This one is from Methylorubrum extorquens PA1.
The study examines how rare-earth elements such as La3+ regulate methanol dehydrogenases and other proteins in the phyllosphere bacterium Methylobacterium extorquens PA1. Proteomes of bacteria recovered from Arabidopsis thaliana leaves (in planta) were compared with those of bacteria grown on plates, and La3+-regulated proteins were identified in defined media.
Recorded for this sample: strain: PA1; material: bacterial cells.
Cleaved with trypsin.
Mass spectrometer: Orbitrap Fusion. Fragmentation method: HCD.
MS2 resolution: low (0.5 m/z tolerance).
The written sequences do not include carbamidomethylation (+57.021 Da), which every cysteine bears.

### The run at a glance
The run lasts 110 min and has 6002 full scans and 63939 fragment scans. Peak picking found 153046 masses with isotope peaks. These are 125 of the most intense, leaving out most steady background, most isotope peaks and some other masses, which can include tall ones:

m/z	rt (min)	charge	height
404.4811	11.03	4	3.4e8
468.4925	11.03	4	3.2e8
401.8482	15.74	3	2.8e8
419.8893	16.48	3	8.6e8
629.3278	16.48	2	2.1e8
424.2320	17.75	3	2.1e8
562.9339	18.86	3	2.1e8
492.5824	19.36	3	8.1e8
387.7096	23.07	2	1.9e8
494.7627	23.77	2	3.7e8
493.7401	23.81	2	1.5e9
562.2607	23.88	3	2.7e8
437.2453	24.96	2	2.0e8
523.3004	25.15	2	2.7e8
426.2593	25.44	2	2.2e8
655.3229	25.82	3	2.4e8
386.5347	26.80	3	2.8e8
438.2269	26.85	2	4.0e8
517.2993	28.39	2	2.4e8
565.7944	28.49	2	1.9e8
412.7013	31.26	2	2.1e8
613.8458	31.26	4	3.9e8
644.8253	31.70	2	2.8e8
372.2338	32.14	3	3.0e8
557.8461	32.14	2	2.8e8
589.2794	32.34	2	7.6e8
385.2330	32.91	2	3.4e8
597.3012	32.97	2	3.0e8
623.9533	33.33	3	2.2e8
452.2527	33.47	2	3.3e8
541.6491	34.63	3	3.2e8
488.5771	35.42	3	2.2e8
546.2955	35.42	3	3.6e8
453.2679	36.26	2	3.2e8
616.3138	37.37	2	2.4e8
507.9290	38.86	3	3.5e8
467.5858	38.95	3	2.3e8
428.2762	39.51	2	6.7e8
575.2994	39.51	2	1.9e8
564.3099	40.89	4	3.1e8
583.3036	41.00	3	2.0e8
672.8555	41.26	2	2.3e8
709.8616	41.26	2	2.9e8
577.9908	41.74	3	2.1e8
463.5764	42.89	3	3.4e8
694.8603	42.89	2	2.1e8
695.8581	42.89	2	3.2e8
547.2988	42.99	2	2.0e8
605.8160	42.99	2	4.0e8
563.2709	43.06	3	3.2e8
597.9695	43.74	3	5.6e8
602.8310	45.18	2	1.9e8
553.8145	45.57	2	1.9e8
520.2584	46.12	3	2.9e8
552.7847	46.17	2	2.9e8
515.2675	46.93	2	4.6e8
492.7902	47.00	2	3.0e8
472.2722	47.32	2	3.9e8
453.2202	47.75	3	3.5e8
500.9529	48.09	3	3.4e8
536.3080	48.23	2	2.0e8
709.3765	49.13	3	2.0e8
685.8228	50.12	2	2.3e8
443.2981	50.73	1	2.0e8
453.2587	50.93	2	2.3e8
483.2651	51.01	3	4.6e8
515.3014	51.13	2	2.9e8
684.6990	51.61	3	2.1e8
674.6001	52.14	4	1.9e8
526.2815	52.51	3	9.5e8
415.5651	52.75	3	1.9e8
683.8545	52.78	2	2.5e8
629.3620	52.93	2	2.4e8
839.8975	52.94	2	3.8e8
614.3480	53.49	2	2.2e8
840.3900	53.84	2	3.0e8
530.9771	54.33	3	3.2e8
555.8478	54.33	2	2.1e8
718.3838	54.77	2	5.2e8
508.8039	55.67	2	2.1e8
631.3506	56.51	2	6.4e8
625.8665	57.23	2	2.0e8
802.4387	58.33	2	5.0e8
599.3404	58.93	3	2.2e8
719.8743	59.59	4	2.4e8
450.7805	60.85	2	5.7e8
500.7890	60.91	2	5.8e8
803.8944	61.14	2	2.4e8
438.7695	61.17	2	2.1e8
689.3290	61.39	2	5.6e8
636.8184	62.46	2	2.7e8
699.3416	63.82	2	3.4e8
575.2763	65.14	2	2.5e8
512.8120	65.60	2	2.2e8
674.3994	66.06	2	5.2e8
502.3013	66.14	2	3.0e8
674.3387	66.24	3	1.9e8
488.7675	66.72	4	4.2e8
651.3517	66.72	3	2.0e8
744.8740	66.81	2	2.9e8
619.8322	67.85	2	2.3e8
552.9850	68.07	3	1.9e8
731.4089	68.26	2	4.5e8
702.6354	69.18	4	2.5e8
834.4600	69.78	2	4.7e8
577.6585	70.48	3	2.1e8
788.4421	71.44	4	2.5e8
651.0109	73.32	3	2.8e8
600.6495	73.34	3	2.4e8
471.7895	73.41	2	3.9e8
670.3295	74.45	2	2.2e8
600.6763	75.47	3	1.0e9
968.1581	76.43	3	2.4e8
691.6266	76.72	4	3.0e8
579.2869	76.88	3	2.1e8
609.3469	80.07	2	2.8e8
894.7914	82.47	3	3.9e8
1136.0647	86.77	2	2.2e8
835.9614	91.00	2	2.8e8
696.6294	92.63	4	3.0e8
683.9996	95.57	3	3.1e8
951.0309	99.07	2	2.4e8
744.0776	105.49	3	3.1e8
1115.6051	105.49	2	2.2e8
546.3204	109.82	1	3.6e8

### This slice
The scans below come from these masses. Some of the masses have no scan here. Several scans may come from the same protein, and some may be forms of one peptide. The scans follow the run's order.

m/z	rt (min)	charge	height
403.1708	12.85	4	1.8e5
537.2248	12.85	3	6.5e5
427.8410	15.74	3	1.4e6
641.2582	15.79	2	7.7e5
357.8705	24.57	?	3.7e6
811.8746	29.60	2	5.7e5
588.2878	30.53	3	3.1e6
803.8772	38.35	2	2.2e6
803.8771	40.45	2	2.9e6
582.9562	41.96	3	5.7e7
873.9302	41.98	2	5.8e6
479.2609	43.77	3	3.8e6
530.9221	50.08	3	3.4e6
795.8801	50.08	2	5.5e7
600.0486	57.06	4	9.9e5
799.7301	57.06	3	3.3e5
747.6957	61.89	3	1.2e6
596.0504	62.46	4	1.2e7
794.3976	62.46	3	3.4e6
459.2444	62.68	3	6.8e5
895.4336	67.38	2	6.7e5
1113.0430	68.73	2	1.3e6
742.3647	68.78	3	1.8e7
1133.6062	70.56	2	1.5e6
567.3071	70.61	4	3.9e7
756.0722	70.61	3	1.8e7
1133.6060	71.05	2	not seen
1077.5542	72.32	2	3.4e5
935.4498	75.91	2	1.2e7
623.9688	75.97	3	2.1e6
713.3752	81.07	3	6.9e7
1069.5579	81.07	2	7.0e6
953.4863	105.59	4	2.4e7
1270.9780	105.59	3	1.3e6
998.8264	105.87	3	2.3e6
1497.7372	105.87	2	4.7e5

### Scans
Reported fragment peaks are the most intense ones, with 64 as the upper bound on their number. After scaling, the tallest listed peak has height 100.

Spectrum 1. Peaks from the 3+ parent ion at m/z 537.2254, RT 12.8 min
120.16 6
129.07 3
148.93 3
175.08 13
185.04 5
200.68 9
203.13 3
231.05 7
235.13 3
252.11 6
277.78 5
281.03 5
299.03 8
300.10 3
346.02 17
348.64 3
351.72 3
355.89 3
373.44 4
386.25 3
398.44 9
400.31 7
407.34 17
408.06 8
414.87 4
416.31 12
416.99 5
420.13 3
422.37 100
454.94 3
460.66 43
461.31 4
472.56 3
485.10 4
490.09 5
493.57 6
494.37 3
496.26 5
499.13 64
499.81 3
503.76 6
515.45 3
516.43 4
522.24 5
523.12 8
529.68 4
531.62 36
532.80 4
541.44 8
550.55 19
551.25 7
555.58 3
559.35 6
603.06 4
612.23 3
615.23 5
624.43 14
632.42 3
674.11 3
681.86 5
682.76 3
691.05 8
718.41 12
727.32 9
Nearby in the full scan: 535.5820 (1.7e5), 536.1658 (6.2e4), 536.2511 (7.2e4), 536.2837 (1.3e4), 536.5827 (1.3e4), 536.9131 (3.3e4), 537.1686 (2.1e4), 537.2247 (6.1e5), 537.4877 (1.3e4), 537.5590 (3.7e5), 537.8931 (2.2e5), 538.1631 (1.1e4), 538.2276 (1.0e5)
Peaks accounted for: 175.08 (y1+ +R), 460.66 (y13+++), 499.13 (y14+++ +D), 346.02 (b3+ +DDD), 718.41 (b14++), 407.34 (y7-H2O++), 550.55 (y11-H2O++ or b5+), 531.62 (precursor-H2O+++), 120.16 (immonium F)
Proposed peptide: DDDFGGGDRGDRGDR, 0.98
From: Small ribosomal subunit protein bS6 (rpsF, A9W8G4, Methylorubrum extorquens)

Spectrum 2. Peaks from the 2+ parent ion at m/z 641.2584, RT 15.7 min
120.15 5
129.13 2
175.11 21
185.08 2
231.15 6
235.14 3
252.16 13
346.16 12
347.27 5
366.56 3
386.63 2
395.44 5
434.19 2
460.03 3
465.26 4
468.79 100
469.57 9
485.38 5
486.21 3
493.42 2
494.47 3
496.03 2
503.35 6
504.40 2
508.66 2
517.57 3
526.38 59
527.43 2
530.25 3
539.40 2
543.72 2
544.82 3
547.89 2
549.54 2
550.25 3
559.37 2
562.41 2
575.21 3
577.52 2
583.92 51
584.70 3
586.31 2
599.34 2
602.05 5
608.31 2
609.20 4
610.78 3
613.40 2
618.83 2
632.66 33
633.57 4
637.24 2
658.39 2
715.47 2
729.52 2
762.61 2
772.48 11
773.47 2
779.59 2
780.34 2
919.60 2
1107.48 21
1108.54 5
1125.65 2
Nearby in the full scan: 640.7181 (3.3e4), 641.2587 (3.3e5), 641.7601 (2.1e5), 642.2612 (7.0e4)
Peaks accounted for: 175.11 (y1+ +R), 347.27 (y3+ +GD), 503.35 (y4+ +R), 395.44 (y8++), 468.79 (y9++ +F), 526.38 (y10++ +D), 583.92 (y11++ +D), 231.15 (b2+ +DD), 346.16 (b3+ +D), 550.25 (b5+ +FG), 1107.48 (b11+), 485.38 (y4-H2O+), 658.39 (y6-NH3+), 715.47 (y7-NH3+), 772.48 (y8-NH3+), 465.26 (a4+), 632.66 (precursor-H2O++), 120.15 (immonium F), 504.40 (y4+ iso1), 773.47 (y8-NH3+ iso1), 1108.54 (b11+ iso1)
Proposed peptide: DDDFGGGDRGDR, 0.99
From: Small ribosomal subunit protein bS6 (rpsF, A9W8G4, Methylorubrum extorquens)

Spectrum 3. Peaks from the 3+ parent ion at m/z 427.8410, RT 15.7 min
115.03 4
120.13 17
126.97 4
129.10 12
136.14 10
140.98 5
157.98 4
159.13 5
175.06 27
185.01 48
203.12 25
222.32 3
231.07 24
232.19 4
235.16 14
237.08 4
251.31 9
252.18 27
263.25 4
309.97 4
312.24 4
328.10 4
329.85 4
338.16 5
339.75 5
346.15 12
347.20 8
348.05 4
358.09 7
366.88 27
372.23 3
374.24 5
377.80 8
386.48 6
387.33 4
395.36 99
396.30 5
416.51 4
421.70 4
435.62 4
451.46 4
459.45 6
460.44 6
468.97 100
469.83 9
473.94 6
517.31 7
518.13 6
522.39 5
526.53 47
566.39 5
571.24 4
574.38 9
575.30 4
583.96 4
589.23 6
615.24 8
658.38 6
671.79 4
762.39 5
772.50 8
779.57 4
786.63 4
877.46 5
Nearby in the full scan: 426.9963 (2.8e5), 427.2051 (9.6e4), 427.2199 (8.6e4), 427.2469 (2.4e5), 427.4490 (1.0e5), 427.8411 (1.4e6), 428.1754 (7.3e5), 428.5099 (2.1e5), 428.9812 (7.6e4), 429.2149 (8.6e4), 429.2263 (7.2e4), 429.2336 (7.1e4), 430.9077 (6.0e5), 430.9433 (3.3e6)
Same neutral mass as scan 2, at another charge and at about the same time. The peaks in common include that scan's b2+, b3+, y1+, y8++, y9++, y10++ and y11++.
Peaks accounted for: 175.06 (y1+ +R), 252.18 (y4++ +RGD), 338.16 (y6++ +GD), 366.88 (y7++ +G), 395.36 (y8++ +G), 468.97 (y9++ +F), 526.53 (y10++ +D), 583.96 (y11++ +D), 231.07 (b2+ +DD), 346.15 (b3+ +D), 328.10 (b3-H2O+), 203.12 (a2+), 120.13 (immonium F)
Proposed peptide: DDDFGGGDRGDR, 0.99
From: Small ribosomal subunit protein bS6 (rpsF, A9W8G4, Methylorubrum extorquens)

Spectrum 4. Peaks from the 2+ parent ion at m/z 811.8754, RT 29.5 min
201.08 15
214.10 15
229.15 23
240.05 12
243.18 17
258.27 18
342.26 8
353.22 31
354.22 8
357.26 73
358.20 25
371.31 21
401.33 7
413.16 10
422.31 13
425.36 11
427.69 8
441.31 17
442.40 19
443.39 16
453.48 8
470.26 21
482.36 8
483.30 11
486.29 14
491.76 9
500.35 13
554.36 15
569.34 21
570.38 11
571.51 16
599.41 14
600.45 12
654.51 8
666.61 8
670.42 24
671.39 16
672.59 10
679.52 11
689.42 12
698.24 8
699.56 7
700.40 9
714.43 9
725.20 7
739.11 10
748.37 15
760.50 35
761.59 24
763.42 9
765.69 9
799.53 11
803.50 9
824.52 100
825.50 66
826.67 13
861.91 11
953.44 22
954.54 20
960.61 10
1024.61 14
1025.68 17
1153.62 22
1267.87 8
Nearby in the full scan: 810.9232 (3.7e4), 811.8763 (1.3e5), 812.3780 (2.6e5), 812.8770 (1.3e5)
Peaks accounted for: 422.31 (y3+ +M[+15.9949]QK), 569.34 (y4+ +M[+15.9949]), 824.52 (y7+ +PSA), 953.44 (y8+ +E), 1024.61 (y9+ +A), 1153.62 (y10+ +E), 229.15 (b2+ +VE), 357.26 (b3+ +Q), 470.26 (b4+ +L), 599.41 (b5+ +E), 670.42 (b6+ +A), 799.53 (b7+ +E), 453.48 (b4-NH3+), 442.40 (a4+), 358.20 (b3+ iso1), 825.50 (y7+ iso1)
Proposed peptide: VEQLEAEPSAM[+15.9949]M[+15.9949]QK, 0.99
From: Small ribosomal subunit protein bS6 (rpsF, A9W8G4, Methylorubrum extorquens)

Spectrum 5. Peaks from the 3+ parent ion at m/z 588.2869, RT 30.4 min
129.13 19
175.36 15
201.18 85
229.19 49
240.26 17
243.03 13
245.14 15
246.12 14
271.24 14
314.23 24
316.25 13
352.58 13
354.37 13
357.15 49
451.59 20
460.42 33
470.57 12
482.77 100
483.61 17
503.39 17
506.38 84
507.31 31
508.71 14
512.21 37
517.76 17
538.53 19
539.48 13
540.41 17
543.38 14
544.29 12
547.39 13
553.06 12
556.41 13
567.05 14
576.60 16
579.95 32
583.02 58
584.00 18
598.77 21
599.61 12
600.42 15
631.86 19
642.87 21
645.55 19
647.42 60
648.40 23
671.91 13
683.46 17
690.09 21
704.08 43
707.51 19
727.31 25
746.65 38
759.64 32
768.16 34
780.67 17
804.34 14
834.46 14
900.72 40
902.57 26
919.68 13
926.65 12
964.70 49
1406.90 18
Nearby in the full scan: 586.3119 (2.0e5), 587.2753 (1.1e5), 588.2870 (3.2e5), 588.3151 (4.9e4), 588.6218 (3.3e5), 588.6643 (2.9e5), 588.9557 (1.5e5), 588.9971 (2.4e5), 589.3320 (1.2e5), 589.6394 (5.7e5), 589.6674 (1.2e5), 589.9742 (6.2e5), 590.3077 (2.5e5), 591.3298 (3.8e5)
Compared with scan 4, this peptide measures about 140.10 Da heavier. The peaks in common include scan 4's b2+ and b3+. Shifted by that mass: scan 4's y7+ to 964.70 (y8+ here).
Peaks accounted for: 175.36 (y1+ +R), 780.67 (y6+), 964.70 (y8+ +PS), 482.77 (y8++), 547.39 (y9++ +E), 583.02 (y10++ +A), 647.42 (y11++ +E), 1406.90 (y12+ +L), 704.08 (y12++), 768.16 (y13++ +Q), 229.19 (b2+ +VE), 357.15 (b3+ +Q), 538.53 (y9-H2O++), 201.18 (a2+)
Proposed peptide: VEQLEAEPSAMM[+15.9949]QKR, 0.55 or VEQLEAEPSAM[+15.9949]MQKR, 0.40
From: Small ribosomal subunit protein bS6 (rpsF, A9W8G4, Methylorubrum extorquens)

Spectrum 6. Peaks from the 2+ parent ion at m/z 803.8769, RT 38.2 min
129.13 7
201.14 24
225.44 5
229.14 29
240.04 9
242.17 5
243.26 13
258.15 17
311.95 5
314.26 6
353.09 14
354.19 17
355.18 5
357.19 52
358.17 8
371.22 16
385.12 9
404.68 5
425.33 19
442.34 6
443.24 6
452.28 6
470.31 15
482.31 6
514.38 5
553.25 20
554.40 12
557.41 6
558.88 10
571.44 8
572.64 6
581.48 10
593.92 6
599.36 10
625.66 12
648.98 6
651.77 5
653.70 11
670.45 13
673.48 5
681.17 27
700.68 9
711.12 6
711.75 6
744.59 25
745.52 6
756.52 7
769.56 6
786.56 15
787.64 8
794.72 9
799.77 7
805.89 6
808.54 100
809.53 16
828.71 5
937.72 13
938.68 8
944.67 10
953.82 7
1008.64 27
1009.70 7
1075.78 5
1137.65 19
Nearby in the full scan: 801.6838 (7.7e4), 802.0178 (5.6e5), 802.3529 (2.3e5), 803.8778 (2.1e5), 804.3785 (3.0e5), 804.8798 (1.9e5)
Relative to scan 4, this peptide measures about 16.00 Da lighter. Shared peaks include that scan's b2+, b3+, b4+, b5+ and b6+. Moved by the same mass: scan 4's y4+ to 553.25, y7+ to 808.54, y8+ to 937.72, y9+ to 1008.64, y10+ to 1137.65.
Peaks accounted for: 553.25 (y4+), 808.54 (y7+ +PSA), 404.68 (y7++), 937.72 (y8+ +E), 1008.64 (y9+ +A), 1137.65 (y10+ +E), 229.14 (b2+ +VE), 357.19 (b3+ +Q), 470.31 (b4+ +L), 599.36 (b5+ +E), 670.45 (b6+ +A), 129.13 (y1-H2O+), 258.15 (y2-NH3+), 452.28 (b4-H2O+), 581.48 (b5-H2O+), 201.14 (a2+), 442.34 (a4+), 571.44 (a5+), 358.17 (b3+ iso1), 809.53 (y7+ iso1), 938.68 (y8+ iso1), 1009.70 (y9+ iso1)
Proposed peptide: VEQLEAEPSAMM[+15.9949]QK, 0.60 or VEQLEAEPSAM[+15.9949]MQK, 0.40
From: Small ribosomal subunit protein bS6 (rpsF, A9W8G4, Methylorubrum extorquens)

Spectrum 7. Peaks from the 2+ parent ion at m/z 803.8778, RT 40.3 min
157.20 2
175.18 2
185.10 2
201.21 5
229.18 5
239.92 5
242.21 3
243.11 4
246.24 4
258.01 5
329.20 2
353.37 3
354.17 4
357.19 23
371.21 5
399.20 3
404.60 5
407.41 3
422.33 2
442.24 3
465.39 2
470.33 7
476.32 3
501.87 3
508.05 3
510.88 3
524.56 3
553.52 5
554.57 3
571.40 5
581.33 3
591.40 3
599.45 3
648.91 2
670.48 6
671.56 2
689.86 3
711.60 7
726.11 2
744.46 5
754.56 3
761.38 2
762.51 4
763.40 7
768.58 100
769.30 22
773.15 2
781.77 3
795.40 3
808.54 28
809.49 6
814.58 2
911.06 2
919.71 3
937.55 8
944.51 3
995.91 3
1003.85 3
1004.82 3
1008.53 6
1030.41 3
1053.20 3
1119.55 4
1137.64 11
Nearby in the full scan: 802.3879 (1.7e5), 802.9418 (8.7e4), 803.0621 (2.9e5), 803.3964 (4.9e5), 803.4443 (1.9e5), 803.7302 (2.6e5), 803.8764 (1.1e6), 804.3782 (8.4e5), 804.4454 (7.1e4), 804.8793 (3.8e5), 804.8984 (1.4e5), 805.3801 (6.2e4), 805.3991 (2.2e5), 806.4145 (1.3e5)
Compared with scan 4, this peptide measures about 16.00 Da lighter. Recurring here: that scan's b2+, b3+, b4+, b5+, b6+ and y3+. Moved by the same mass: scan 4's y4+ to 553.52, y7+ to 808.54, y8+ to 937.55, y9+ to 1008.53, y10+ to 1137.64.
Peaks accounted for: 422.33 (y3+ +M[+15.9949]QK), 553.52 (y4+ +M), 711.60 (y6+ +SA), 808.54 (y7+ +P), 937.55 (y8+ +E), 1008.53 (y9+ +A), 1137.64 (y10+ +E), 229.18 (b2+ +VE), 357.19 (b3+ +Q), 470.33 (b4+ +L), 599.45 (b5+ +E), 670.48 (b6+ +A), 1119.55 (y10-H2O+), 581.33 (b5-H2O+), 201.21 (a2+), 571.40 (a5+), 671.56 (b6+ iso1), 809.49 (y7+ iso1)
Proposed peptide: VEQLEAEPSAMM[+15.9949]QK, 0.85 or VEQLEAEPSAM[+15.9949]MQK, 0.15
From: Small ribosomal subunit protein bS6 (rpsF, A9W8G4, Methylorubrum extorquens)

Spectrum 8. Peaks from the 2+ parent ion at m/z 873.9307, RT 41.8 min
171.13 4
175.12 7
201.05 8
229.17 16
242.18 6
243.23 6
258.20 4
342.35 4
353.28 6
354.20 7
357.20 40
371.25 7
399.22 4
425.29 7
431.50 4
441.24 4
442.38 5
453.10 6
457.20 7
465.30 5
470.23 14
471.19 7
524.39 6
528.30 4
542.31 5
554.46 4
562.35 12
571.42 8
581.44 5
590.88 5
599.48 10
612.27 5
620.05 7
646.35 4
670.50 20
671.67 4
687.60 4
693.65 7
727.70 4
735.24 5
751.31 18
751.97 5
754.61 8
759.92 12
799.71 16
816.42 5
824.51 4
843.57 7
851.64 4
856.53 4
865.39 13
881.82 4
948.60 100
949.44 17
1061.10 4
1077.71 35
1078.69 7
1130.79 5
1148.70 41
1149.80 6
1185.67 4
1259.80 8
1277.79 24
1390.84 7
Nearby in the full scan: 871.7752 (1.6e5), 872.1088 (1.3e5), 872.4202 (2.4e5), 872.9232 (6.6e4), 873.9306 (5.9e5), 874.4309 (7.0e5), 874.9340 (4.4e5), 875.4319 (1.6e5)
Relative to scan 4, this peptide measures about 124.11 Da heavier. Recurring here: that scan's b2+, b3+, b4+, b5+, b6+ and b7+. Shifted by that mass: scan 4's y4+ to 693.65 (y5+ here), y7+ to 948.60 (y8+ here), y8+ to 1077.71 (y9+ here), y9+ to 1148.70 (y10+ here), y10+ to 1277.79 (y11+ here).
Peaks accounted for: 175.12 (y1+ +R), 431.50 (y3+ +QK), 562.35 (y4+ +M), 693.65 (y5+ +M), 851.64 (y7+ +SA), 948.60 (y8+ +P), 1077.71 (y9+ +E), 1148.70 (y10+ +A), 1277.79 (y11+ +E), 1390.84 (y12+ +L), 759.92 (y13++ +Q), 824.51 (y14++ +E), 229.17 (b2+ +VE), 357.20 (b3+ +Q), 470.23 (b4+ +L), 599.48 (b5+ +E), 670.50 (b6+ +A), 799.71 (b7+ +E), 1185.67 (b11+), 1130.79 (y10-H2O+), 1259.80 (y11-H2O+), 751.31 (y13-H2O++), 581.44 (b5-H2O+), 201.05 (a2+), 442.38 (a4+), 571.42 (a5+), 865.39 (precursor-H2O++), 671.67 (b6+ iso1), 949.44 (y8+ iso1), 1078.69 (y9+ iso1), 1149.80 (y10+ iso1)
Proposed peptide: VEQLEAEPSAMMQKR, 0.99
From: Small ribosomal subunit protein bS6 (rpsF, A9W8G4, Methylorubrum extorquens)

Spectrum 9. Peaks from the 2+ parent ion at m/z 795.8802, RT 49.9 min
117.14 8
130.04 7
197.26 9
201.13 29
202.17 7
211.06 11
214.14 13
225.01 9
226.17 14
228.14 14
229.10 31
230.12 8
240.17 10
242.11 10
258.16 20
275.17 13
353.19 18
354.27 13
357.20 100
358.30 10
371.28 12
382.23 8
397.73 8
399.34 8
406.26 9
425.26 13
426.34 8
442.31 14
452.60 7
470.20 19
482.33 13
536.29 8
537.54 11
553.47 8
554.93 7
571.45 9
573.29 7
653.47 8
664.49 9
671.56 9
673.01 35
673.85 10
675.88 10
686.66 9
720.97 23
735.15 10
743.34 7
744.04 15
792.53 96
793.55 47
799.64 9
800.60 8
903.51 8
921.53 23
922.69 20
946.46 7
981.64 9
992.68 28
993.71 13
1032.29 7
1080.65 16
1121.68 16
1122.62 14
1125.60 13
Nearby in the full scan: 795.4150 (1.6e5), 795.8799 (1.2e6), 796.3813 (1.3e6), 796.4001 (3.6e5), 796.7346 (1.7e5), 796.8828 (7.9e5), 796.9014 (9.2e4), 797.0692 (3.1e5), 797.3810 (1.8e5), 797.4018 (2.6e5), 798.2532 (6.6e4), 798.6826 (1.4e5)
Relative to scan 7, the neutral mass is about 16.00 Da lighter. Recurring here: scan 7's b2+, b3+ and b4+. Shifted by that mass: that scan's y3+ to 406.26, y4+ to 537.54, y7+ to 792.53, y8+ to 921.53, y9+ to 992.68.
Peaks accounted for: 275.17 (y2+ +QK), 406.26 (y3+ +M), 537.54 (y4+ +M), 792.53 (y7+ +PSA), 921.53 (y8+ +E), 992.68 (y9+ +A), 1121.68 (y10+ +E), 229.10 (b2+ +VE), 357.20 (b3+ +Q), 470.20 (b4+ +L), 799.64 (b7+ +EAE), 130.04 (y1-NH3+), 258.16 (y2-NH3+), 903.51 (y8-H2O+), 673.01 (y12-H2O++), 211.06 (b2-H2O+), 653.47 (b6-NH3+), 201.13 (a2+), 442.31 (a4+), 571.45 (a5+), 358.30 (b3+ iso1), 793.55 (y7+ iso1), 993.71 (y9+ iso1), 1122.62 (y10+ iso1)
Proposed peptide: VEQLEAEPSAMMQK, 0.99
From: Small ribosomal subunit protein bS6 (rpsF, A9W8G4, Methylorubrum extorquens)

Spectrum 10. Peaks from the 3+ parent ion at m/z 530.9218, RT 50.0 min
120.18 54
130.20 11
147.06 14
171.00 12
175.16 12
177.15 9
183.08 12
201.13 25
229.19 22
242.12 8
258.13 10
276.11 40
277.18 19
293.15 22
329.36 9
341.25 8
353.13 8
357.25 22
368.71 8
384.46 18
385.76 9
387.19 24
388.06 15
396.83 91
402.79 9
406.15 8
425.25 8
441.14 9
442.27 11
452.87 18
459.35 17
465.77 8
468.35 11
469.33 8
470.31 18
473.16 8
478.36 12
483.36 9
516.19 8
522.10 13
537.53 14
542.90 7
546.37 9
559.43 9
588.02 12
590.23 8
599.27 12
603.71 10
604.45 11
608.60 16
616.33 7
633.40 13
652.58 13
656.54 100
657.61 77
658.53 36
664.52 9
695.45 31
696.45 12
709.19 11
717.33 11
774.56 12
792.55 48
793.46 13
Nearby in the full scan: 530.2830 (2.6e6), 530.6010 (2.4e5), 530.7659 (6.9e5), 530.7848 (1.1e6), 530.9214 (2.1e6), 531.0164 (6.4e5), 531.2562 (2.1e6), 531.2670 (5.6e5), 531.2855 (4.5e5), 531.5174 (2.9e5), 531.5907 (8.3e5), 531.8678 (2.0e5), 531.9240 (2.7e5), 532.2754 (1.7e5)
Same neutral mass as scan 9, at another charge and at about the same time. Shared peaks include scan 9's b2+, b3+, b4+, y3+, y4+ and y7+.
Peaks accounted for: 147.06 (y1+ +K), 406.15 (y3+ +MQ), 537.53 (y4+ +M), 695.45 (y6+ +SA), 792.55 (y7+ +P), 396.83 (y7++), 229.19 (b2+ +VE), 357.25 (b3+ +Q), 470.31 (b4+ +L), 599.27 (b5+ +E), 201.13 (a2+), 329.36 (a3+), 696.45 (y6+ iso1), 793.46 (y7+ iso1)
Proposed peptide: VEQLEAEPSAMMQK, 0.99
From: Small ribosomal subunit protein bS6 (rpsF, A9W8G4, Methylorubrum extorquens)

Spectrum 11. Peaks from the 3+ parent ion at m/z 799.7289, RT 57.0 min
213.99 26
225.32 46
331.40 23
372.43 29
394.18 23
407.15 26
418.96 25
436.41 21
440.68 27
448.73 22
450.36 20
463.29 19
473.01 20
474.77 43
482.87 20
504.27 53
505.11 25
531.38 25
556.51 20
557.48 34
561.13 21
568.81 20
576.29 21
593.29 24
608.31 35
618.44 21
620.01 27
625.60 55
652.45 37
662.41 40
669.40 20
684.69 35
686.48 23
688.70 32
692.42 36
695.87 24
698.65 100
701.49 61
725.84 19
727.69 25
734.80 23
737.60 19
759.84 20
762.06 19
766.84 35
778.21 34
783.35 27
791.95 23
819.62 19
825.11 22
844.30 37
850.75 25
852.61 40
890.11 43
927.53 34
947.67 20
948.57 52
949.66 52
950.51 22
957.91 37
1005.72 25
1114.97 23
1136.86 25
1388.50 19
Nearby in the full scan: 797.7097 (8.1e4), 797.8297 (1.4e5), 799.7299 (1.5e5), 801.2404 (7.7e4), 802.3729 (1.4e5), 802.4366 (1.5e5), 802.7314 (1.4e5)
Peaks accounted for: 948.57 (y8+), 474.77 (y8++), 695.87 (y12++), 759.84 (y13++ +Q), 504.27 (b8++), 561.13 (b9++ +L), 625.60 (b10++ +E), 725.84 (b12++ +AE)
Proposed peptide: FM[+15.9949]TVRVEQLEAEPSAMMQKR, 0.85 or something unlisted, 0.15
From: Small ribosomal subunit protein bS6 (rpsF, A9W8G4, Methylorubrum extorquens)

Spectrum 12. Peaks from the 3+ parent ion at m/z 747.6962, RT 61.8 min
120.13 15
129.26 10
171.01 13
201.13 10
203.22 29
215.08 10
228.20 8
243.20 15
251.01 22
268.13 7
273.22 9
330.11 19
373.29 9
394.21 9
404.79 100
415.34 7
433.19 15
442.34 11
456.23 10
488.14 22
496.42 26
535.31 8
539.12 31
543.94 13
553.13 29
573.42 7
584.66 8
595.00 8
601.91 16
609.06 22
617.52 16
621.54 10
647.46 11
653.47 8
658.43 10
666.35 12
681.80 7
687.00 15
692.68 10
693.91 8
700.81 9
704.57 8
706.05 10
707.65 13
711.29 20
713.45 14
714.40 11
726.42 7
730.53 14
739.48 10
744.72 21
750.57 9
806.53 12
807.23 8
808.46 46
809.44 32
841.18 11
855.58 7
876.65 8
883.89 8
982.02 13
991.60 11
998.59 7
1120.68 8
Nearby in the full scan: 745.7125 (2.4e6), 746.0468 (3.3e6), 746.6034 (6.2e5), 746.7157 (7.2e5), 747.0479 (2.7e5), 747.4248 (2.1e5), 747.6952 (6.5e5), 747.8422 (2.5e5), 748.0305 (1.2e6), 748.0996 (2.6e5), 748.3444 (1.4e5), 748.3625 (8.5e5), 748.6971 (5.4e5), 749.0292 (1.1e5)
Compared with scan 7, the neutral mass is about 634.33 Da heavier. Shared peaks include scan 7's y4+, y6+ and y7+. Shifted by that mass: that scan's b3+ to 991.60 (b8+ here).
Peaks accounted for: 553.13 (y4+), 711.29 (y6+ +SA), 808.46 (y7+ +P), 404.79 (y7++), 621.54 (y16+++), 982.02 (y17++ +T), 991.60 (b8+), 617.52 (b10++ +LE), 535.31 (y4-H2O+), 543.94 (b9-H2O++), 251.01 (a2+), 496.42 (b8++ or y9-NH3++), 120.13 (immonium F)
Proposed peptide: FMTVRVEQLEAEPSAMM[+15.9949]QK, 0.50 or FMTVRVEQLEAEPSAM[+15.9949]MQK, 0.40
From: Small ribosomal subunit protein bS6 (rpsF, A9W8G4, Methylorubrum extorquens)

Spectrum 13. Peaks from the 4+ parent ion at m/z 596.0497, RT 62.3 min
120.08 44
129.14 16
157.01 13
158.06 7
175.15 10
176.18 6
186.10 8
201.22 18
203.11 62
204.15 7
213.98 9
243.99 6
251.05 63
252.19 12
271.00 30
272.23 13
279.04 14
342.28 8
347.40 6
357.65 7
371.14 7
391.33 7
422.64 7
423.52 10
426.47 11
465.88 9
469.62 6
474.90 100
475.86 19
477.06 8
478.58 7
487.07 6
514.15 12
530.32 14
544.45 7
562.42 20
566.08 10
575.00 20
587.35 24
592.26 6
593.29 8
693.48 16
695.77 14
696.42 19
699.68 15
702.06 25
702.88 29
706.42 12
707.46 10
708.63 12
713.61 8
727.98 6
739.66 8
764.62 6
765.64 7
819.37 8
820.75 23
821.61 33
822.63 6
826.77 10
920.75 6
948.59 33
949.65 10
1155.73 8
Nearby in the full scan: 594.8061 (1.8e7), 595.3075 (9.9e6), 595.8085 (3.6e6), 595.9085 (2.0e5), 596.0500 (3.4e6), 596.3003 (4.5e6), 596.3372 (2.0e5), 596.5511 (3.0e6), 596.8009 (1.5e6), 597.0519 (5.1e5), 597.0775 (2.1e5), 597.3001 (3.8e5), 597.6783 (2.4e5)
Against scan 8, the neutral mass is about 634.32 Da heavier. The peaks in common include scan 8's y1+, y4+, y5+ and y8+.
Peaks accounted for: 175.15 (y1+ +R), 562.42 (y4+ +MQK), 693.48 (y5+ +M), 347.40 (y5++), 764.62 (y6+ +A), 426.47 (y7++ +S), 948.59 (y8+ +P), 474.90 (y8++), 575.00 (y10++ +AE), 702.06 (y18+++), 279.04 (b2+ +FM), 566.08 (y10-H2O++), 708.63 (b12-H2O++), 251.05 (a2+), 706.42 (a6+), 120.08 (immonium F), 949.65 (y8+ iso1)
Proposed peptide: FMTVRVEQLEAEPSAMMQKR, 0.90
From: Small ribosomal subunit protein bS6 (rpsF, A9W8G4, Methylorubrum extorquens)

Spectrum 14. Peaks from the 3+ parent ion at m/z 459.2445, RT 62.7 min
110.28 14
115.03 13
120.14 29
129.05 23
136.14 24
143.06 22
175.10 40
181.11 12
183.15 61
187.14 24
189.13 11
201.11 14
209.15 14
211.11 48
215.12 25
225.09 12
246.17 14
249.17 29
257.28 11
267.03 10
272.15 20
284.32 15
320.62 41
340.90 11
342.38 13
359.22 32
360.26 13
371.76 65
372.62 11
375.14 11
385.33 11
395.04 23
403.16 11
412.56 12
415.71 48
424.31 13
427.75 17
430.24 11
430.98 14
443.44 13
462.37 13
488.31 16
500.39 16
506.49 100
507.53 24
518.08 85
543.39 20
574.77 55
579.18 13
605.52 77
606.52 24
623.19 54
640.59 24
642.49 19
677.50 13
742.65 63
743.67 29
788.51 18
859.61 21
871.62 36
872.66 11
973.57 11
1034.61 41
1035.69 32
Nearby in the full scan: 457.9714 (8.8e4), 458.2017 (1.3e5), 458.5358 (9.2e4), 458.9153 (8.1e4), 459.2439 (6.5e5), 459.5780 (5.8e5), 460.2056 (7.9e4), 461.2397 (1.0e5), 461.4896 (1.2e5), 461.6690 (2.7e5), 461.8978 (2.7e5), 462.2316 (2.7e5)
Peaks accounted for: 175.10 (y1+ +R), 246.17 (y2+ +A), 359.22 (y3+ +L), 506.49 (y4+ +F), 605.52 (y5+ +V), 742.65 (y6+ +H), 371.76 (y6++), 871.62 (y7+ +E), 1034.61 (y8+ +Y), 518.08 (y8++), 574.77 (y9++ +L), 623.19 (y10++ +P), 415.71 (y10+++), 500.39 (b8-H2O++), 342.38 (b3+ or y3-NH3+), 110.28 (immonium H), 120.14 (immonium F), 136.14 (immonium Y), 507.53 (y4+ iso1), 606.52 (y5+ iso1), 743.67 (y6+ iso1), 872.66 (y7+ iso1), 1035.69 (y8+ iso1)
Proposed peptide: MPLYEHVFLAR, 0.99
From: Small ribosomal subunit protein bS6 (rpsF, A9W8G4, Methylorubrum extorquens)

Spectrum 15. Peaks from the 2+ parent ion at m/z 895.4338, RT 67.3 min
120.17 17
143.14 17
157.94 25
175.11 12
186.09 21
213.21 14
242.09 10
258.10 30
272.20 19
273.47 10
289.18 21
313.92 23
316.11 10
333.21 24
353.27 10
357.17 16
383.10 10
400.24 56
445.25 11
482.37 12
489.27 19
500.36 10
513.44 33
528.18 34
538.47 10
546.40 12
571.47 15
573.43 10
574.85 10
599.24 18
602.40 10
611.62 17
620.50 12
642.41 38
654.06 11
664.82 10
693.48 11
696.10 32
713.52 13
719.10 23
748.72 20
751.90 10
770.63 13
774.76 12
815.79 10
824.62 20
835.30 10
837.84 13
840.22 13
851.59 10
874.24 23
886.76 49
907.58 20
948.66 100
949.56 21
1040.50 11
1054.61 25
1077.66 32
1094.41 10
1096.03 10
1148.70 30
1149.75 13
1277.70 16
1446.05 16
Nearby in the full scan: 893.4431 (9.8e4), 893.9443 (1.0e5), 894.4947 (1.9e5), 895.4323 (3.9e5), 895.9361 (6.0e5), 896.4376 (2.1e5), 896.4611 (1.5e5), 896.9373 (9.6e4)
Compared with scan 8, this peptide measures about 43.01 Da heavier. Recurring here: scan 8's y1+, y5+, y7+, y8+, y9+, y10+ and y11+. Moved by the same mass: that scan's b2+ to 272.20, b3+ to 400.24, b4+ to 513.44, b5+ to 642.41, b6+ to 713.52.
Peaks accounted for: 175.11 (y1+ +R), 693.48 (y5+), 851.59 (y7+ +SA), 948.66 (y8+ +P), 1077.66 (y9+ +E), 1148.70 (y10+ +A), 574.85 (y10++), 1277.70 (y11+ +E), 696.10 (y12++ +L), 143.14 (b1+ +[+43.0058]-V), 272.20 (b2+ +E), 400.24 (b3+ +Q), 513.44 (b4+ +L), 642.41 (b5+ +E), 713.52 (b6+ +A), 824.62 (y14++ or b7-H2O+), 886.76 (precursor-H2O++), 949.56 (y8+ iso1), 1149.75 (y10+ iso1)
Proposed peptide: [+43.0058]-VEQLEAEPSAMMQKR, 0.90
From: Small ribosomal subunit protein bS6 (rpsF, A9W8G4, Methylorubrum extorquens)

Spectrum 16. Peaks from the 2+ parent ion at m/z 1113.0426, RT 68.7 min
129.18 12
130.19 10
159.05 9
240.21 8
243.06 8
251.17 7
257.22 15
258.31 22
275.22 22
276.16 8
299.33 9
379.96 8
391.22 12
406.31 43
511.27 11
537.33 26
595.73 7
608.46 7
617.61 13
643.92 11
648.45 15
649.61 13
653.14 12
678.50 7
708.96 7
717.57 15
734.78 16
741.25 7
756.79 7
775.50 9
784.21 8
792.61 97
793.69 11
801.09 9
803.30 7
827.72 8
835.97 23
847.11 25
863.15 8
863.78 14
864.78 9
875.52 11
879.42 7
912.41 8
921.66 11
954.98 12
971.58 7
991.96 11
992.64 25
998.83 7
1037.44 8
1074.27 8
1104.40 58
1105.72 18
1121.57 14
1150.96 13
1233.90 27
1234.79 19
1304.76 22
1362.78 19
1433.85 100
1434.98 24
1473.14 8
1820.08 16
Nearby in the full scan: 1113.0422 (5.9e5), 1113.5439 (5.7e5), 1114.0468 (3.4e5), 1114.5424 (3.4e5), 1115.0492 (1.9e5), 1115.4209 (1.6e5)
Against scan 13, this peptide measures about 156.10 Da lighter. Moved by the same mass: that scan's y4+ to 406.31 (y3+ here), y5+ to 537.33 (y4+ here), y6+ to 608.46 (y5+ here), y8+ to 792.61 (y7+ here).
Peaks accounted for: 275.22 (y2+ +QK), 406.31 (y3+ +M), 537.33 (y4+ +M), 608.46 (y5+ +A), 792.61 (y7+ +PS), 921.66 (y8+ +E), 992.64 (y9+ +A), 1121.57 (y10+ +E), 1362.78 (y12+ +QL), 734.78 (b6+), 863.78 (b7+ +E), 1233.90 (b10+ +QLE), 1304.76 (b11+ +A), 653.14 (b11++), 1433.85 (b12+ +E), 1820.08 (b16+), 129.18 (y1-H2O+), 257.22 (y2-H2O+), 258.31 (y2-NH3+), 678.50 (y6-NH3+), 775.50 (y7-NH3+), 717.57 (b6-NH3+), 251.17 (a2+), 617.61 (b5-H2O+ or b10++), 1104.40 (precursor-H2O++), 793.69 (y7+ iso1), 864.78 (b7+ iso1), 1434.98 (b12+ iso1)
Proposed peptide: FMTVRVEQLEAEPSAMMQK, 0.99
From: Small ribosomal subunit protein bS6 (rpsF, A9W8G4, Methylorubrum extorquens)

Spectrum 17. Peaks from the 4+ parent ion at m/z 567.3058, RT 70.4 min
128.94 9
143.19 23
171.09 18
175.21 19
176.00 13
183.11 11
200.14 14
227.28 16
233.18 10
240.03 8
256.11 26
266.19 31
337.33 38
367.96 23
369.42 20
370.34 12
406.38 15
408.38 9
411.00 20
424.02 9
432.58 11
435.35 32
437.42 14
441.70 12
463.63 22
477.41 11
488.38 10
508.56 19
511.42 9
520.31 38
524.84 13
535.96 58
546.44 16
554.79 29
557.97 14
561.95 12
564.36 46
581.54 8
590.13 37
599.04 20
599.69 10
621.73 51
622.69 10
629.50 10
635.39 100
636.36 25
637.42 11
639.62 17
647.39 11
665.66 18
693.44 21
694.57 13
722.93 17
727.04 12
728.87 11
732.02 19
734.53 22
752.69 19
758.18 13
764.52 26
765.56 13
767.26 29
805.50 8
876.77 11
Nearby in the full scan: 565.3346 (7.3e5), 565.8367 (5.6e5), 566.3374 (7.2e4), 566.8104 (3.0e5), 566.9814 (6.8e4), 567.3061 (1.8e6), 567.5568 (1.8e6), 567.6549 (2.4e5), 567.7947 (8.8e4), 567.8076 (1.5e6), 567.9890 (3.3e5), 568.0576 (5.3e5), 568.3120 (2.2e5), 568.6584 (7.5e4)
Peaks accounted for: 175.21 (y1+ +R), 435.35 (y3+ +ME), 564.36 (y4+ +E), 635.39 (y5+ +A), 734.53 (y6+ +V), 367.96 (y6++), 805.50 (y7+ +A), 535.96 (y10++ +PPA), 337.33 (b3+ +KAH), 406.38 (b7++), 599.04 (b11++), 647.39 (b12++ +P), 767.26 (b15++ +PAA), 590.13 (b11-H2O++), 758.18 (b15-H2O++), 636.36 (y5+ iso1)
Proposed peptide: KAHFTLLNISAPPAAVAEMER, 0.99
From: Small ribosomal subunit protein bS6 (rpsF, A9W8G4, Methylorubrum extorquens)

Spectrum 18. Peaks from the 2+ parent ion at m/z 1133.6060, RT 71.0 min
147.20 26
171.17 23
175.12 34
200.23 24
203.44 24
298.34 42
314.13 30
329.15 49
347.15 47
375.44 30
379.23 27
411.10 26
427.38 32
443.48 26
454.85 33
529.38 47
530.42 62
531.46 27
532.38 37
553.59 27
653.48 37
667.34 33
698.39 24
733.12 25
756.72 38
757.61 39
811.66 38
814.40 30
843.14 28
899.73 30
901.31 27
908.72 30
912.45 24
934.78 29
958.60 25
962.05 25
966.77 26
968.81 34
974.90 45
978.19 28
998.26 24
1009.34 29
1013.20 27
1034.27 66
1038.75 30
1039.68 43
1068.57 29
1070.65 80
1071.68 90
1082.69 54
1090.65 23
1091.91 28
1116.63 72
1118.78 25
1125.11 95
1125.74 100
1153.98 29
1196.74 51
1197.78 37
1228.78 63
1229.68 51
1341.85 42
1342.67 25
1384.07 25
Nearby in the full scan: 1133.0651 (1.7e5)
Peaks accounted for: 175.12 (y1+ +R), 1070.65 (y10+), 1228.78 (y12+ +SA), 1341.85 (y13+ +I), 1034.27 (y19++), 200.23 (b2+ +KA), 698.39 (b6+), 811.66 (b7+ +L), 1038.75 (b9+ +NI), 1125.74 (b10+ +S), 1196.74 (b11+ +A), 1197.78 (b11+ iso1), 1229.68 (y12+ iso1), 1342.67 (y13+ iso1)
Proposed peptide: KAHFTLLNISAPPAAVAEMER, 0.90
From: Small ribosomal subunit protein bS6 (rpsF, A9W8G4, Methylorubrum extorquens)

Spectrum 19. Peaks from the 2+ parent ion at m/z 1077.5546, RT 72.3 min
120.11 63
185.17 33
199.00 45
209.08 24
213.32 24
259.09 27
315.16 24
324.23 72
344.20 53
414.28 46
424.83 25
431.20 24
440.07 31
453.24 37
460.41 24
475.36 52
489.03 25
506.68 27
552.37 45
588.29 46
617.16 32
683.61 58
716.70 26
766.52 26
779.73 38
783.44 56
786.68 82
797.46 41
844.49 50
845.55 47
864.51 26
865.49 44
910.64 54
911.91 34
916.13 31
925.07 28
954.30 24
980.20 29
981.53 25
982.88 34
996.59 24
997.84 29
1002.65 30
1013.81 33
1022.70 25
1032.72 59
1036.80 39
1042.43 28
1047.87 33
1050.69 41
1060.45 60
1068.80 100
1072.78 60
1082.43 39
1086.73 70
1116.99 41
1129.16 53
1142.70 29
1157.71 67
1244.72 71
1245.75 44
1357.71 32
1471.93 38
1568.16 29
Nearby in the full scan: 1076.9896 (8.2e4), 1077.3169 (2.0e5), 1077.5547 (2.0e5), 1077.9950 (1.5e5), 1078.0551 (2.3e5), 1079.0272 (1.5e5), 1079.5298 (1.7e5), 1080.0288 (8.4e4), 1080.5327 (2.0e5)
Peaks accounted for: 1086.73 (y10+), 1157.71 (y11+ +A), 1244.72 (y12+ +S), 1357.71 (y13+ +I), 1471.93 (y14+ +N), 1042.43 (y19++), 209.08 (b2+ +AH), 683.61 (b6+), 797.46 (b7+ +N), 910.64 (b8+ +I), 997.84 (b9+ +S), 552.37 (b5-H2O+), 1050.69 (b10-H2O+), 120.11 (immonium F), 1245.75 (y12+ iso1)
Proposed peptide: AHFTLLNISAPPAAVAEM[+15.9949]ER, 0.90
From: Small ribosomal subunit protein bS6 (rpsF, A9W8G4, Methylorubrum extorquens)

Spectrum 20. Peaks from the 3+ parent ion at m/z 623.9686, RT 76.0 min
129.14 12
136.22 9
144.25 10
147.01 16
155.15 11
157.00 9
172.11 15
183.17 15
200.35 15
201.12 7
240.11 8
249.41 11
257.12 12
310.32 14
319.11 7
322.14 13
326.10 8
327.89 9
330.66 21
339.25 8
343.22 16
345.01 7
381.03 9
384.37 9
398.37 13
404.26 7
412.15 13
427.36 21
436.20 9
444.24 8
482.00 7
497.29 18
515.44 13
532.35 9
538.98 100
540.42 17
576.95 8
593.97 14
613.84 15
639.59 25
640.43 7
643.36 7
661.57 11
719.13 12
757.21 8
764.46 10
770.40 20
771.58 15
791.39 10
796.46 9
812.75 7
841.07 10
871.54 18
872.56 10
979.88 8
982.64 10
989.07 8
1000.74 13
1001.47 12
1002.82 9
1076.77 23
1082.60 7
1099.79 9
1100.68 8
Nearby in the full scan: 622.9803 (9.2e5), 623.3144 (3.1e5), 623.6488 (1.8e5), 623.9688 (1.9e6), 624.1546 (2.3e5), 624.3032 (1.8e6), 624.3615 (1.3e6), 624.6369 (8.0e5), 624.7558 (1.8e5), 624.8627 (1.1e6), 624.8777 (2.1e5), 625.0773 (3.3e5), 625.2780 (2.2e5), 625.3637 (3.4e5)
Peaks accounted for: 310.32 (y2+ +YK), 540.42 (y4+ +ET), 639.59 (y5+ +V), 770.40 (y6+ +M), 1000.74 (y8+ +ET), 1099.79 (y9+ +V), 764.46 (y13++), 343.22 (b3+ +QDV), 444.24 (b4+ +T), 515.44 (b5+ +A), 643.36 (b6+ +Q), 497.29 (b5-H2O+), 871.54 (y7+ or y15++), 136.22 (immonium Y), 640.43 (y5+ iso1)
Proposed peptide: QDVTAQQVETMVETYK, 0.99
From: Small ribosomal subunit protein bS6 (rpsF, A9W8G4, Methylorubrum extorquens)

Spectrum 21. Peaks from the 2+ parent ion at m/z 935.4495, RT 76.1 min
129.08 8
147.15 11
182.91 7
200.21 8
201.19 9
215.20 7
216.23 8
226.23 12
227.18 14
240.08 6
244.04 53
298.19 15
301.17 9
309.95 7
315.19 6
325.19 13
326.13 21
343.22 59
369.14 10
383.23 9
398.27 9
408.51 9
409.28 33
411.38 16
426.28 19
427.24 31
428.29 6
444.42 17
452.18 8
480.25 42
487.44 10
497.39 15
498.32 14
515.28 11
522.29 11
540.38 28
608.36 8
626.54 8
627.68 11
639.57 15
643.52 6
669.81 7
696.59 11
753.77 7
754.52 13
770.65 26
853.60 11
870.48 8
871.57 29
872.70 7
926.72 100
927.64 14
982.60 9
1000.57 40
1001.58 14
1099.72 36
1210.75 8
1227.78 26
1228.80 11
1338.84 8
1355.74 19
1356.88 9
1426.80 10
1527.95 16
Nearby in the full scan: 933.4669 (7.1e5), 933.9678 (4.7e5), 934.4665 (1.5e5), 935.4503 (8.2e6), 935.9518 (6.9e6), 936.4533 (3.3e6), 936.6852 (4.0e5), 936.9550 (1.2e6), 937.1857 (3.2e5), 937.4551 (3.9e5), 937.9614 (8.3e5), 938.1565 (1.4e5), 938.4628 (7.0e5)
The same neutral mass as scan 20, in a different charge state and at about the same time. The peaks in common include that scan's b4+, b5+, b6+, y4+, y5+, y6+, y8+ and y9+.
Peaks accounted for: 147.15 (y1+ +K), 411.38 (y3+ +TY), 540.38 (y4+ +E), 639.57 (y5+ +V), 770.65 (y6+ +M), 871.57 (y7+ +T), 1000.57 (y8+ +E), 1099.72 (y9+ +V), 1227.78 (y10+ +Q), 1355.74 (y11+ +Q), 1426.80 (y12+ +A), 1527.95 (y13+ +T), 244.04 (b2+ +QD), 343.22 (b3+ +V), 444.42 (b4+ +T), 515.28 (b5+ +A), 643.52 (b6+ +Q), 870.48 (b8+ +QV), 1210.75 (y10-NH3+), 1338.84 (y11-NH3+), 226.23 (b2-H2O+), 227.18 (b2-NH3+), 325.19 (b3-H2O+), 326.13 (b3-NH3+), 426.28 (b4-H2O+), 427.24 (b4-NH3+), 497.39 (b5-H2O+), 626.54 (b6-NH3+), 754.52 (b7-NH3+), 216.23 (a2+), 315.19 (a3+), 487.44 (a5+), 853.60 (b8-NH3+ or y7-H2O+), 982.60 (b9-NH3+ or y8-H2O+), 926.72 (precursor-H2O++), 428.29 (b4-NH3+ iso1), 872.70 (y7+ iso1), 1001.58 (y8+ iso1), 1228.80 (y10+ iso1), 1356.88 (y11+ iso1)
Proposed peptide: QDVTAQQVETMVETYK, 0.99
From: Small ribosomal subunit protein bS6 (rpsF, A9W8G4, Methylorubrum extorquens)

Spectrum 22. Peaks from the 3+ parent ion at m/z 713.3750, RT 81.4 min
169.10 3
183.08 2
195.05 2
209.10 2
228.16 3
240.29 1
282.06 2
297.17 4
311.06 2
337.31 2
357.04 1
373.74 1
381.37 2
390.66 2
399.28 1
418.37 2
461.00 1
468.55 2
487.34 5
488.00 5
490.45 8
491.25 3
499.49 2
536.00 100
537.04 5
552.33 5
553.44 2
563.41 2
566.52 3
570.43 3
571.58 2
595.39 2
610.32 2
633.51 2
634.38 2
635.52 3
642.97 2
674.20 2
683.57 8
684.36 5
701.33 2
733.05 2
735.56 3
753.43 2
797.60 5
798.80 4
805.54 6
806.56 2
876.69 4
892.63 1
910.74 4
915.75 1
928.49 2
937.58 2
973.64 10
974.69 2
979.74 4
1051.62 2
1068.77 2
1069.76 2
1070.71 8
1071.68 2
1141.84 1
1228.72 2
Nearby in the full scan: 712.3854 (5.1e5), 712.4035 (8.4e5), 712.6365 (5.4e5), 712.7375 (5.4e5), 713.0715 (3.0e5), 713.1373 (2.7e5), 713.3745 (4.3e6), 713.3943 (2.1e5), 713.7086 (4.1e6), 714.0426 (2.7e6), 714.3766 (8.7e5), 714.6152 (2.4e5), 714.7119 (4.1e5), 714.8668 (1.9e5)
Against scan 19, this peptide measures about 15.99 Da lighter. Recurring here: that scan's b6+, b7+ and b8+. Shifted by that mass: that scan's y10+ to 1070.71, y12+ to 1228.72.
Peaks accounted for: 635.52 (y5+), 805.54 (y7+ +AV), 876.69 (y8+ +A), 973.64 (y9+ +P), 487.34 (y9++), 1070.71 (y10+ +P), 536.00 (y10++), 1228.72 (y12+ +SA), 570.43 (b5+), 683.57 (b6+ +L), 797.60 (b7+ +N), 910.74 (b8+ +I), 499.49 (b9++ +S), 1068.77 (b10+ +A), 979.74 (b9-H2O+), 490.45 (b9-H2O++), 806.56 (y7+ iso1), 974.69 (y9+ iso1), 1071.68 (y10+ iso1)
Proposed peptide: AHFTLLNISAPPAAVAEMER, 0.99
From: Small ribosomal subunit protein bS6 (rpsF, A9W8G4, Methylorubrum extorquens)

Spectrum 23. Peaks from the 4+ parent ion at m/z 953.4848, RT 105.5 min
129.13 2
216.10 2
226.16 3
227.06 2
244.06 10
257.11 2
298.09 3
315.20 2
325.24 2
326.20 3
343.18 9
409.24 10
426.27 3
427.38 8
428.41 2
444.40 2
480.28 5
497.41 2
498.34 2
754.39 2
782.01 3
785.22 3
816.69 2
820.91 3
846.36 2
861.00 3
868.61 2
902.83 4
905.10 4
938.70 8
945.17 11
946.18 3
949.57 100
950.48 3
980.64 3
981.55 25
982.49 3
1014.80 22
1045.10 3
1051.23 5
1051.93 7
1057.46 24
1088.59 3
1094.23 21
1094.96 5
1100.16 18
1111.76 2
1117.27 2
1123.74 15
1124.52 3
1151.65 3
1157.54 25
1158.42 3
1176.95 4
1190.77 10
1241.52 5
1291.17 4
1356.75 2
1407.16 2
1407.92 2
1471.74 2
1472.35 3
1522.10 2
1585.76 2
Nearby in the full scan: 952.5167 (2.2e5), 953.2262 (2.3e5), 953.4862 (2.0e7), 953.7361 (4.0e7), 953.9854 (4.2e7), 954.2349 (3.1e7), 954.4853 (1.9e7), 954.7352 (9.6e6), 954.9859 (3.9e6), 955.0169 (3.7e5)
Peaks accounted for: 980.64 (y19++), 1176.95 (y22++ +TYK), 861.00 (y24+++ +VE), 244.06 (b2+ +QD), 343.18 (b3+ +V), 129.13 (y1-H2O+), 1057.46 (y9-H2O+), 226.16 (b2-H2O+), 325.24 (b3-H2O+), 326.20 (b3-NH3+), 426.27 (b4-H2O+), 754.39 (b7-NH3+), 216.10 (a2+), 981.55 (b9-H2O+ or y27+++)
Proposed peptide: QDVTAQQVETMVETYKGVIETGGGTIEKIESWGVK, 0.90
From: Small ribosomal subunit protein bS6 (rpsF, A9W8G4, Methylorubrum extorquens)

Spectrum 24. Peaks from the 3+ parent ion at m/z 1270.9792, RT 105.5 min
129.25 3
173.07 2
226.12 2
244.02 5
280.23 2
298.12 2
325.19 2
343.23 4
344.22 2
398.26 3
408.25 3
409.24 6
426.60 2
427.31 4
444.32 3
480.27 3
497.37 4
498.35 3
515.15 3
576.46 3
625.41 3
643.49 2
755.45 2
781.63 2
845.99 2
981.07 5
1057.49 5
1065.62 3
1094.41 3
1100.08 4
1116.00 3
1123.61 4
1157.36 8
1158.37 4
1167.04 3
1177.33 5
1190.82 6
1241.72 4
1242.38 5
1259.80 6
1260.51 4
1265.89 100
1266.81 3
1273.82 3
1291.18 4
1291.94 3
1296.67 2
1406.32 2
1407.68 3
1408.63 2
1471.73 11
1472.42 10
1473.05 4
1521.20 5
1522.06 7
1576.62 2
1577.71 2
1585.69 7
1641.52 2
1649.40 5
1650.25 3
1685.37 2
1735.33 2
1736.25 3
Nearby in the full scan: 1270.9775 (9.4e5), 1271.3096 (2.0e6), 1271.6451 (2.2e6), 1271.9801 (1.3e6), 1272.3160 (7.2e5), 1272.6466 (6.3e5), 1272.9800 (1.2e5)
Against scan 21, this peptide measures about 1941.03 Da heavier. Recurring here: scan 21's b2+, b3+, b4+ and b5+.
Peaks accounted for: 845.99 (y16++), 1471.73 (y27++), 244.02 (b2+ +QD), 343.23 (b3+ +V), 444.32 (b4+ +T), 515.15 (b5+ +A), 1057.49 (y9-H2O+), 226.12 (b2-H2O+), 325.19 (b3-H2O+)
Proposed peptide: QDVTAQQVETMVETYKGVIETGGGTIEKIESWGVK, 0.90
From: Small ribosomal subunit protein bS6 (rpsF, A9W8G4, Methylorubrum extorquens)

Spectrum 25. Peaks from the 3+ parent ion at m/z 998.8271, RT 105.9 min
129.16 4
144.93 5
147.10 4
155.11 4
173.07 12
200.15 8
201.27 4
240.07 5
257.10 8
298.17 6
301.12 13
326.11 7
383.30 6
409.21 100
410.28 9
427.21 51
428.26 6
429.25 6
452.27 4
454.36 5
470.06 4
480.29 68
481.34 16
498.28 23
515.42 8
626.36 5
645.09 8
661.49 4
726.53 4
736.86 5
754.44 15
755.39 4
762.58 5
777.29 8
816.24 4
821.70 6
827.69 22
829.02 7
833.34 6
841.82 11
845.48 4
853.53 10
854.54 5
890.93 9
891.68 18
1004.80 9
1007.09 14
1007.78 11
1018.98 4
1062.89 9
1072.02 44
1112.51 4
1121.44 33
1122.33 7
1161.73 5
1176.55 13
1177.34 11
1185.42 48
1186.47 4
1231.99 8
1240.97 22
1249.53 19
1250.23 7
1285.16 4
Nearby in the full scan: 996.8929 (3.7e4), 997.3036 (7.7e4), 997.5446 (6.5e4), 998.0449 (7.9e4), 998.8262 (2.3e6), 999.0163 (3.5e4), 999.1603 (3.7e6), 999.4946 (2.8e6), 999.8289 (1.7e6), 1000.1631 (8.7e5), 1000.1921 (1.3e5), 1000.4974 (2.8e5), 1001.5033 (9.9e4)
Peaks accounted for: 147.10 (y1+ +K), 661.49 (y7+), 762.58 (y8+ +T), 891.68 (y9+ +E), 1004.80 (y10+ +I), 645.09 (y13++ +KGV), 777.29 (y15++ +TY), 841.82 (y16++ +E), 1007.09 (y19++ +TMV), 1072.02 (y20++ +E), 1121.44 (y21++ +V), 1185.42 (y22++ +Q), 1249.53 (y23++ +Q), 326.11 (b3+ +[-17.0265]-QDV), 427.21 (b4+ +T), 498.28 (b5+ +A), 626.36 (b6+ +Q), 754.44 (b7+ +Q), 853.53 (b8+ +V), 129.16 (y1-H2O+), 1062.89 (y20-H2O++), 409.21 (b4-H2O+), 480.29 (b5-H2O+), 298.17 (a3+), 890.93 (y17++ or y25+++), 1176.55 (y22-H2O++ or y22-NH3++), 428.26 (b4+ iso1), 481.34 (b5-H2O+ iso1), 755.39 (b7+ iso1), 854.54 (b8+ iso1)
Proposed peptide: [-17.0265]-QDVTAQQVETMVETYKGVIETGGGTIEK, 0.99
From: Small ribosomal subunit protein bS6 (rpsF, A9W8G4, Methylorubrum extorquens)

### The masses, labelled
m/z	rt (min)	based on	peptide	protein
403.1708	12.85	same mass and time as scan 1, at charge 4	DDDFGGGDRGDRGDR	rpsF
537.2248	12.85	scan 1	DDDFGGGDRGDRGDR	rpsF
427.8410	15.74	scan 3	DDDFGGGDRGDR	rpsF
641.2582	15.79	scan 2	DDDFGGGDRGDR	rpsF
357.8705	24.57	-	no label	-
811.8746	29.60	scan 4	VEQLEAEPSAM[+15.9949]M[+15.9949]QK	rpsF
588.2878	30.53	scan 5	VEQLEAEPSAMM[+15.9949]QKR (site uncertain)	rpsF
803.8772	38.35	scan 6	VEQLEAEPSAMM[+15.9949]QK (site uncertain)	rpsF
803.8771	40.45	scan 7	VEQLEAEPSAMM[+15.9949]QK (site uncertain)	rpsF
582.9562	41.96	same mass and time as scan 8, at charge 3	VEQLEAEPSAMMQKR	rpsF
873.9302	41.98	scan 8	VEQLEAEPSAMMQKR	rpsF
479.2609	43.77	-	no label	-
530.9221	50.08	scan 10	VEQLEAEPSAMMQK	rpsF
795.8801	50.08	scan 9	VEQLEAEPSAMMQK	rpsF
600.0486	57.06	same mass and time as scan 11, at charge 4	FM[+15.9949]TVRVEQLEAEPSAMMQKR	rpsF
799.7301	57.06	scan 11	FM[+15.9949]TVRVEQLEAEPSAMMQKR	rpsF
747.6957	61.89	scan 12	FMTVRVEQLEAEPSAMM[+15.9949]QK (site uncertain)	rpsF
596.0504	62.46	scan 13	FMTVRVEQLEAEPSAMMQKR	rpsF
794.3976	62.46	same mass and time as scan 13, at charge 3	FMTVRVEQLEAEPSAMMQKR	rpsF
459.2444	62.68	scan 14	MPLYEHVFLAR	rpsF
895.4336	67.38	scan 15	[+43.0058]-VEQLEAEPSAMMQKR	rpsF
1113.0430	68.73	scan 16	FMTVRVEQLEAEPSAMMQK	rpsF
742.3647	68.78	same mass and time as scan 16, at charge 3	FMTVRVEQLEAEPSAMMQK	rpsF
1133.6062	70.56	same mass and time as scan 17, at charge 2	KAHFTLLNISAPPAAVAEMER	rpsF
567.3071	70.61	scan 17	KAHFTLLNISAPPAAVAEMER	rpsF
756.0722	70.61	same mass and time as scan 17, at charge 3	KAHFTLLNISAPPAAVAEMER	rpsF
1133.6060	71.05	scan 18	KAHFTLLNISAPPAAVAEMER	rpsF
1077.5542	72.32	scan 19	AHFTLLNISAPPAAVAEM[+15.9949]ER	rpsF
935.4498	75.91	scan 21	QDVTAQQVETMVETYK	rpsF
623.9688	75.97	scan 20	QDVTAQQVETMVETYK	rpsF
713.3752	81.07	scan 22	AHFTLLNISAPPAAVAEMER	rpsF
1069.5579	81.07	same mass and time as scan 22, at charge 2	AHFTLLNISAPPAAVAEMER	rpsF
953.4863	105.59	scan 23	QDVTAQQVETMVETYKGVIETGGGTIEKIESWGVK	rpsF
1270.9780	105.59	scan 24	QDVTAQQVETMVETYKGVIETGGGTIEKIESWGVK	rpsF
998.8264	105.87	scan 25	[-17.0265]-QDVTAQQVETMVETYKGVIETGGGTIEK	rpsF
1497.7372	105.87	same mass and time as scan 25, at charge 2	[-17.0265]-QDVTAQQVETMVETYKGVIETGGGTIEK	rpsF

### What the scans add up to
- Scans 1, 2, 3, 4, 5, 6, 7, 8, 9, 10, 11, 12, 13, 14, 15, 16, 17, 18, 19, 20, 21, 22, 23, 24 and 25: 12 peptides of Small ribosomal subunit protein bS6 (rpsF, A9W8G4, Methylorubrum extorquens). These scans cover residues 1-46, 57-77, 88-107 and 125-139 of its 151 residues.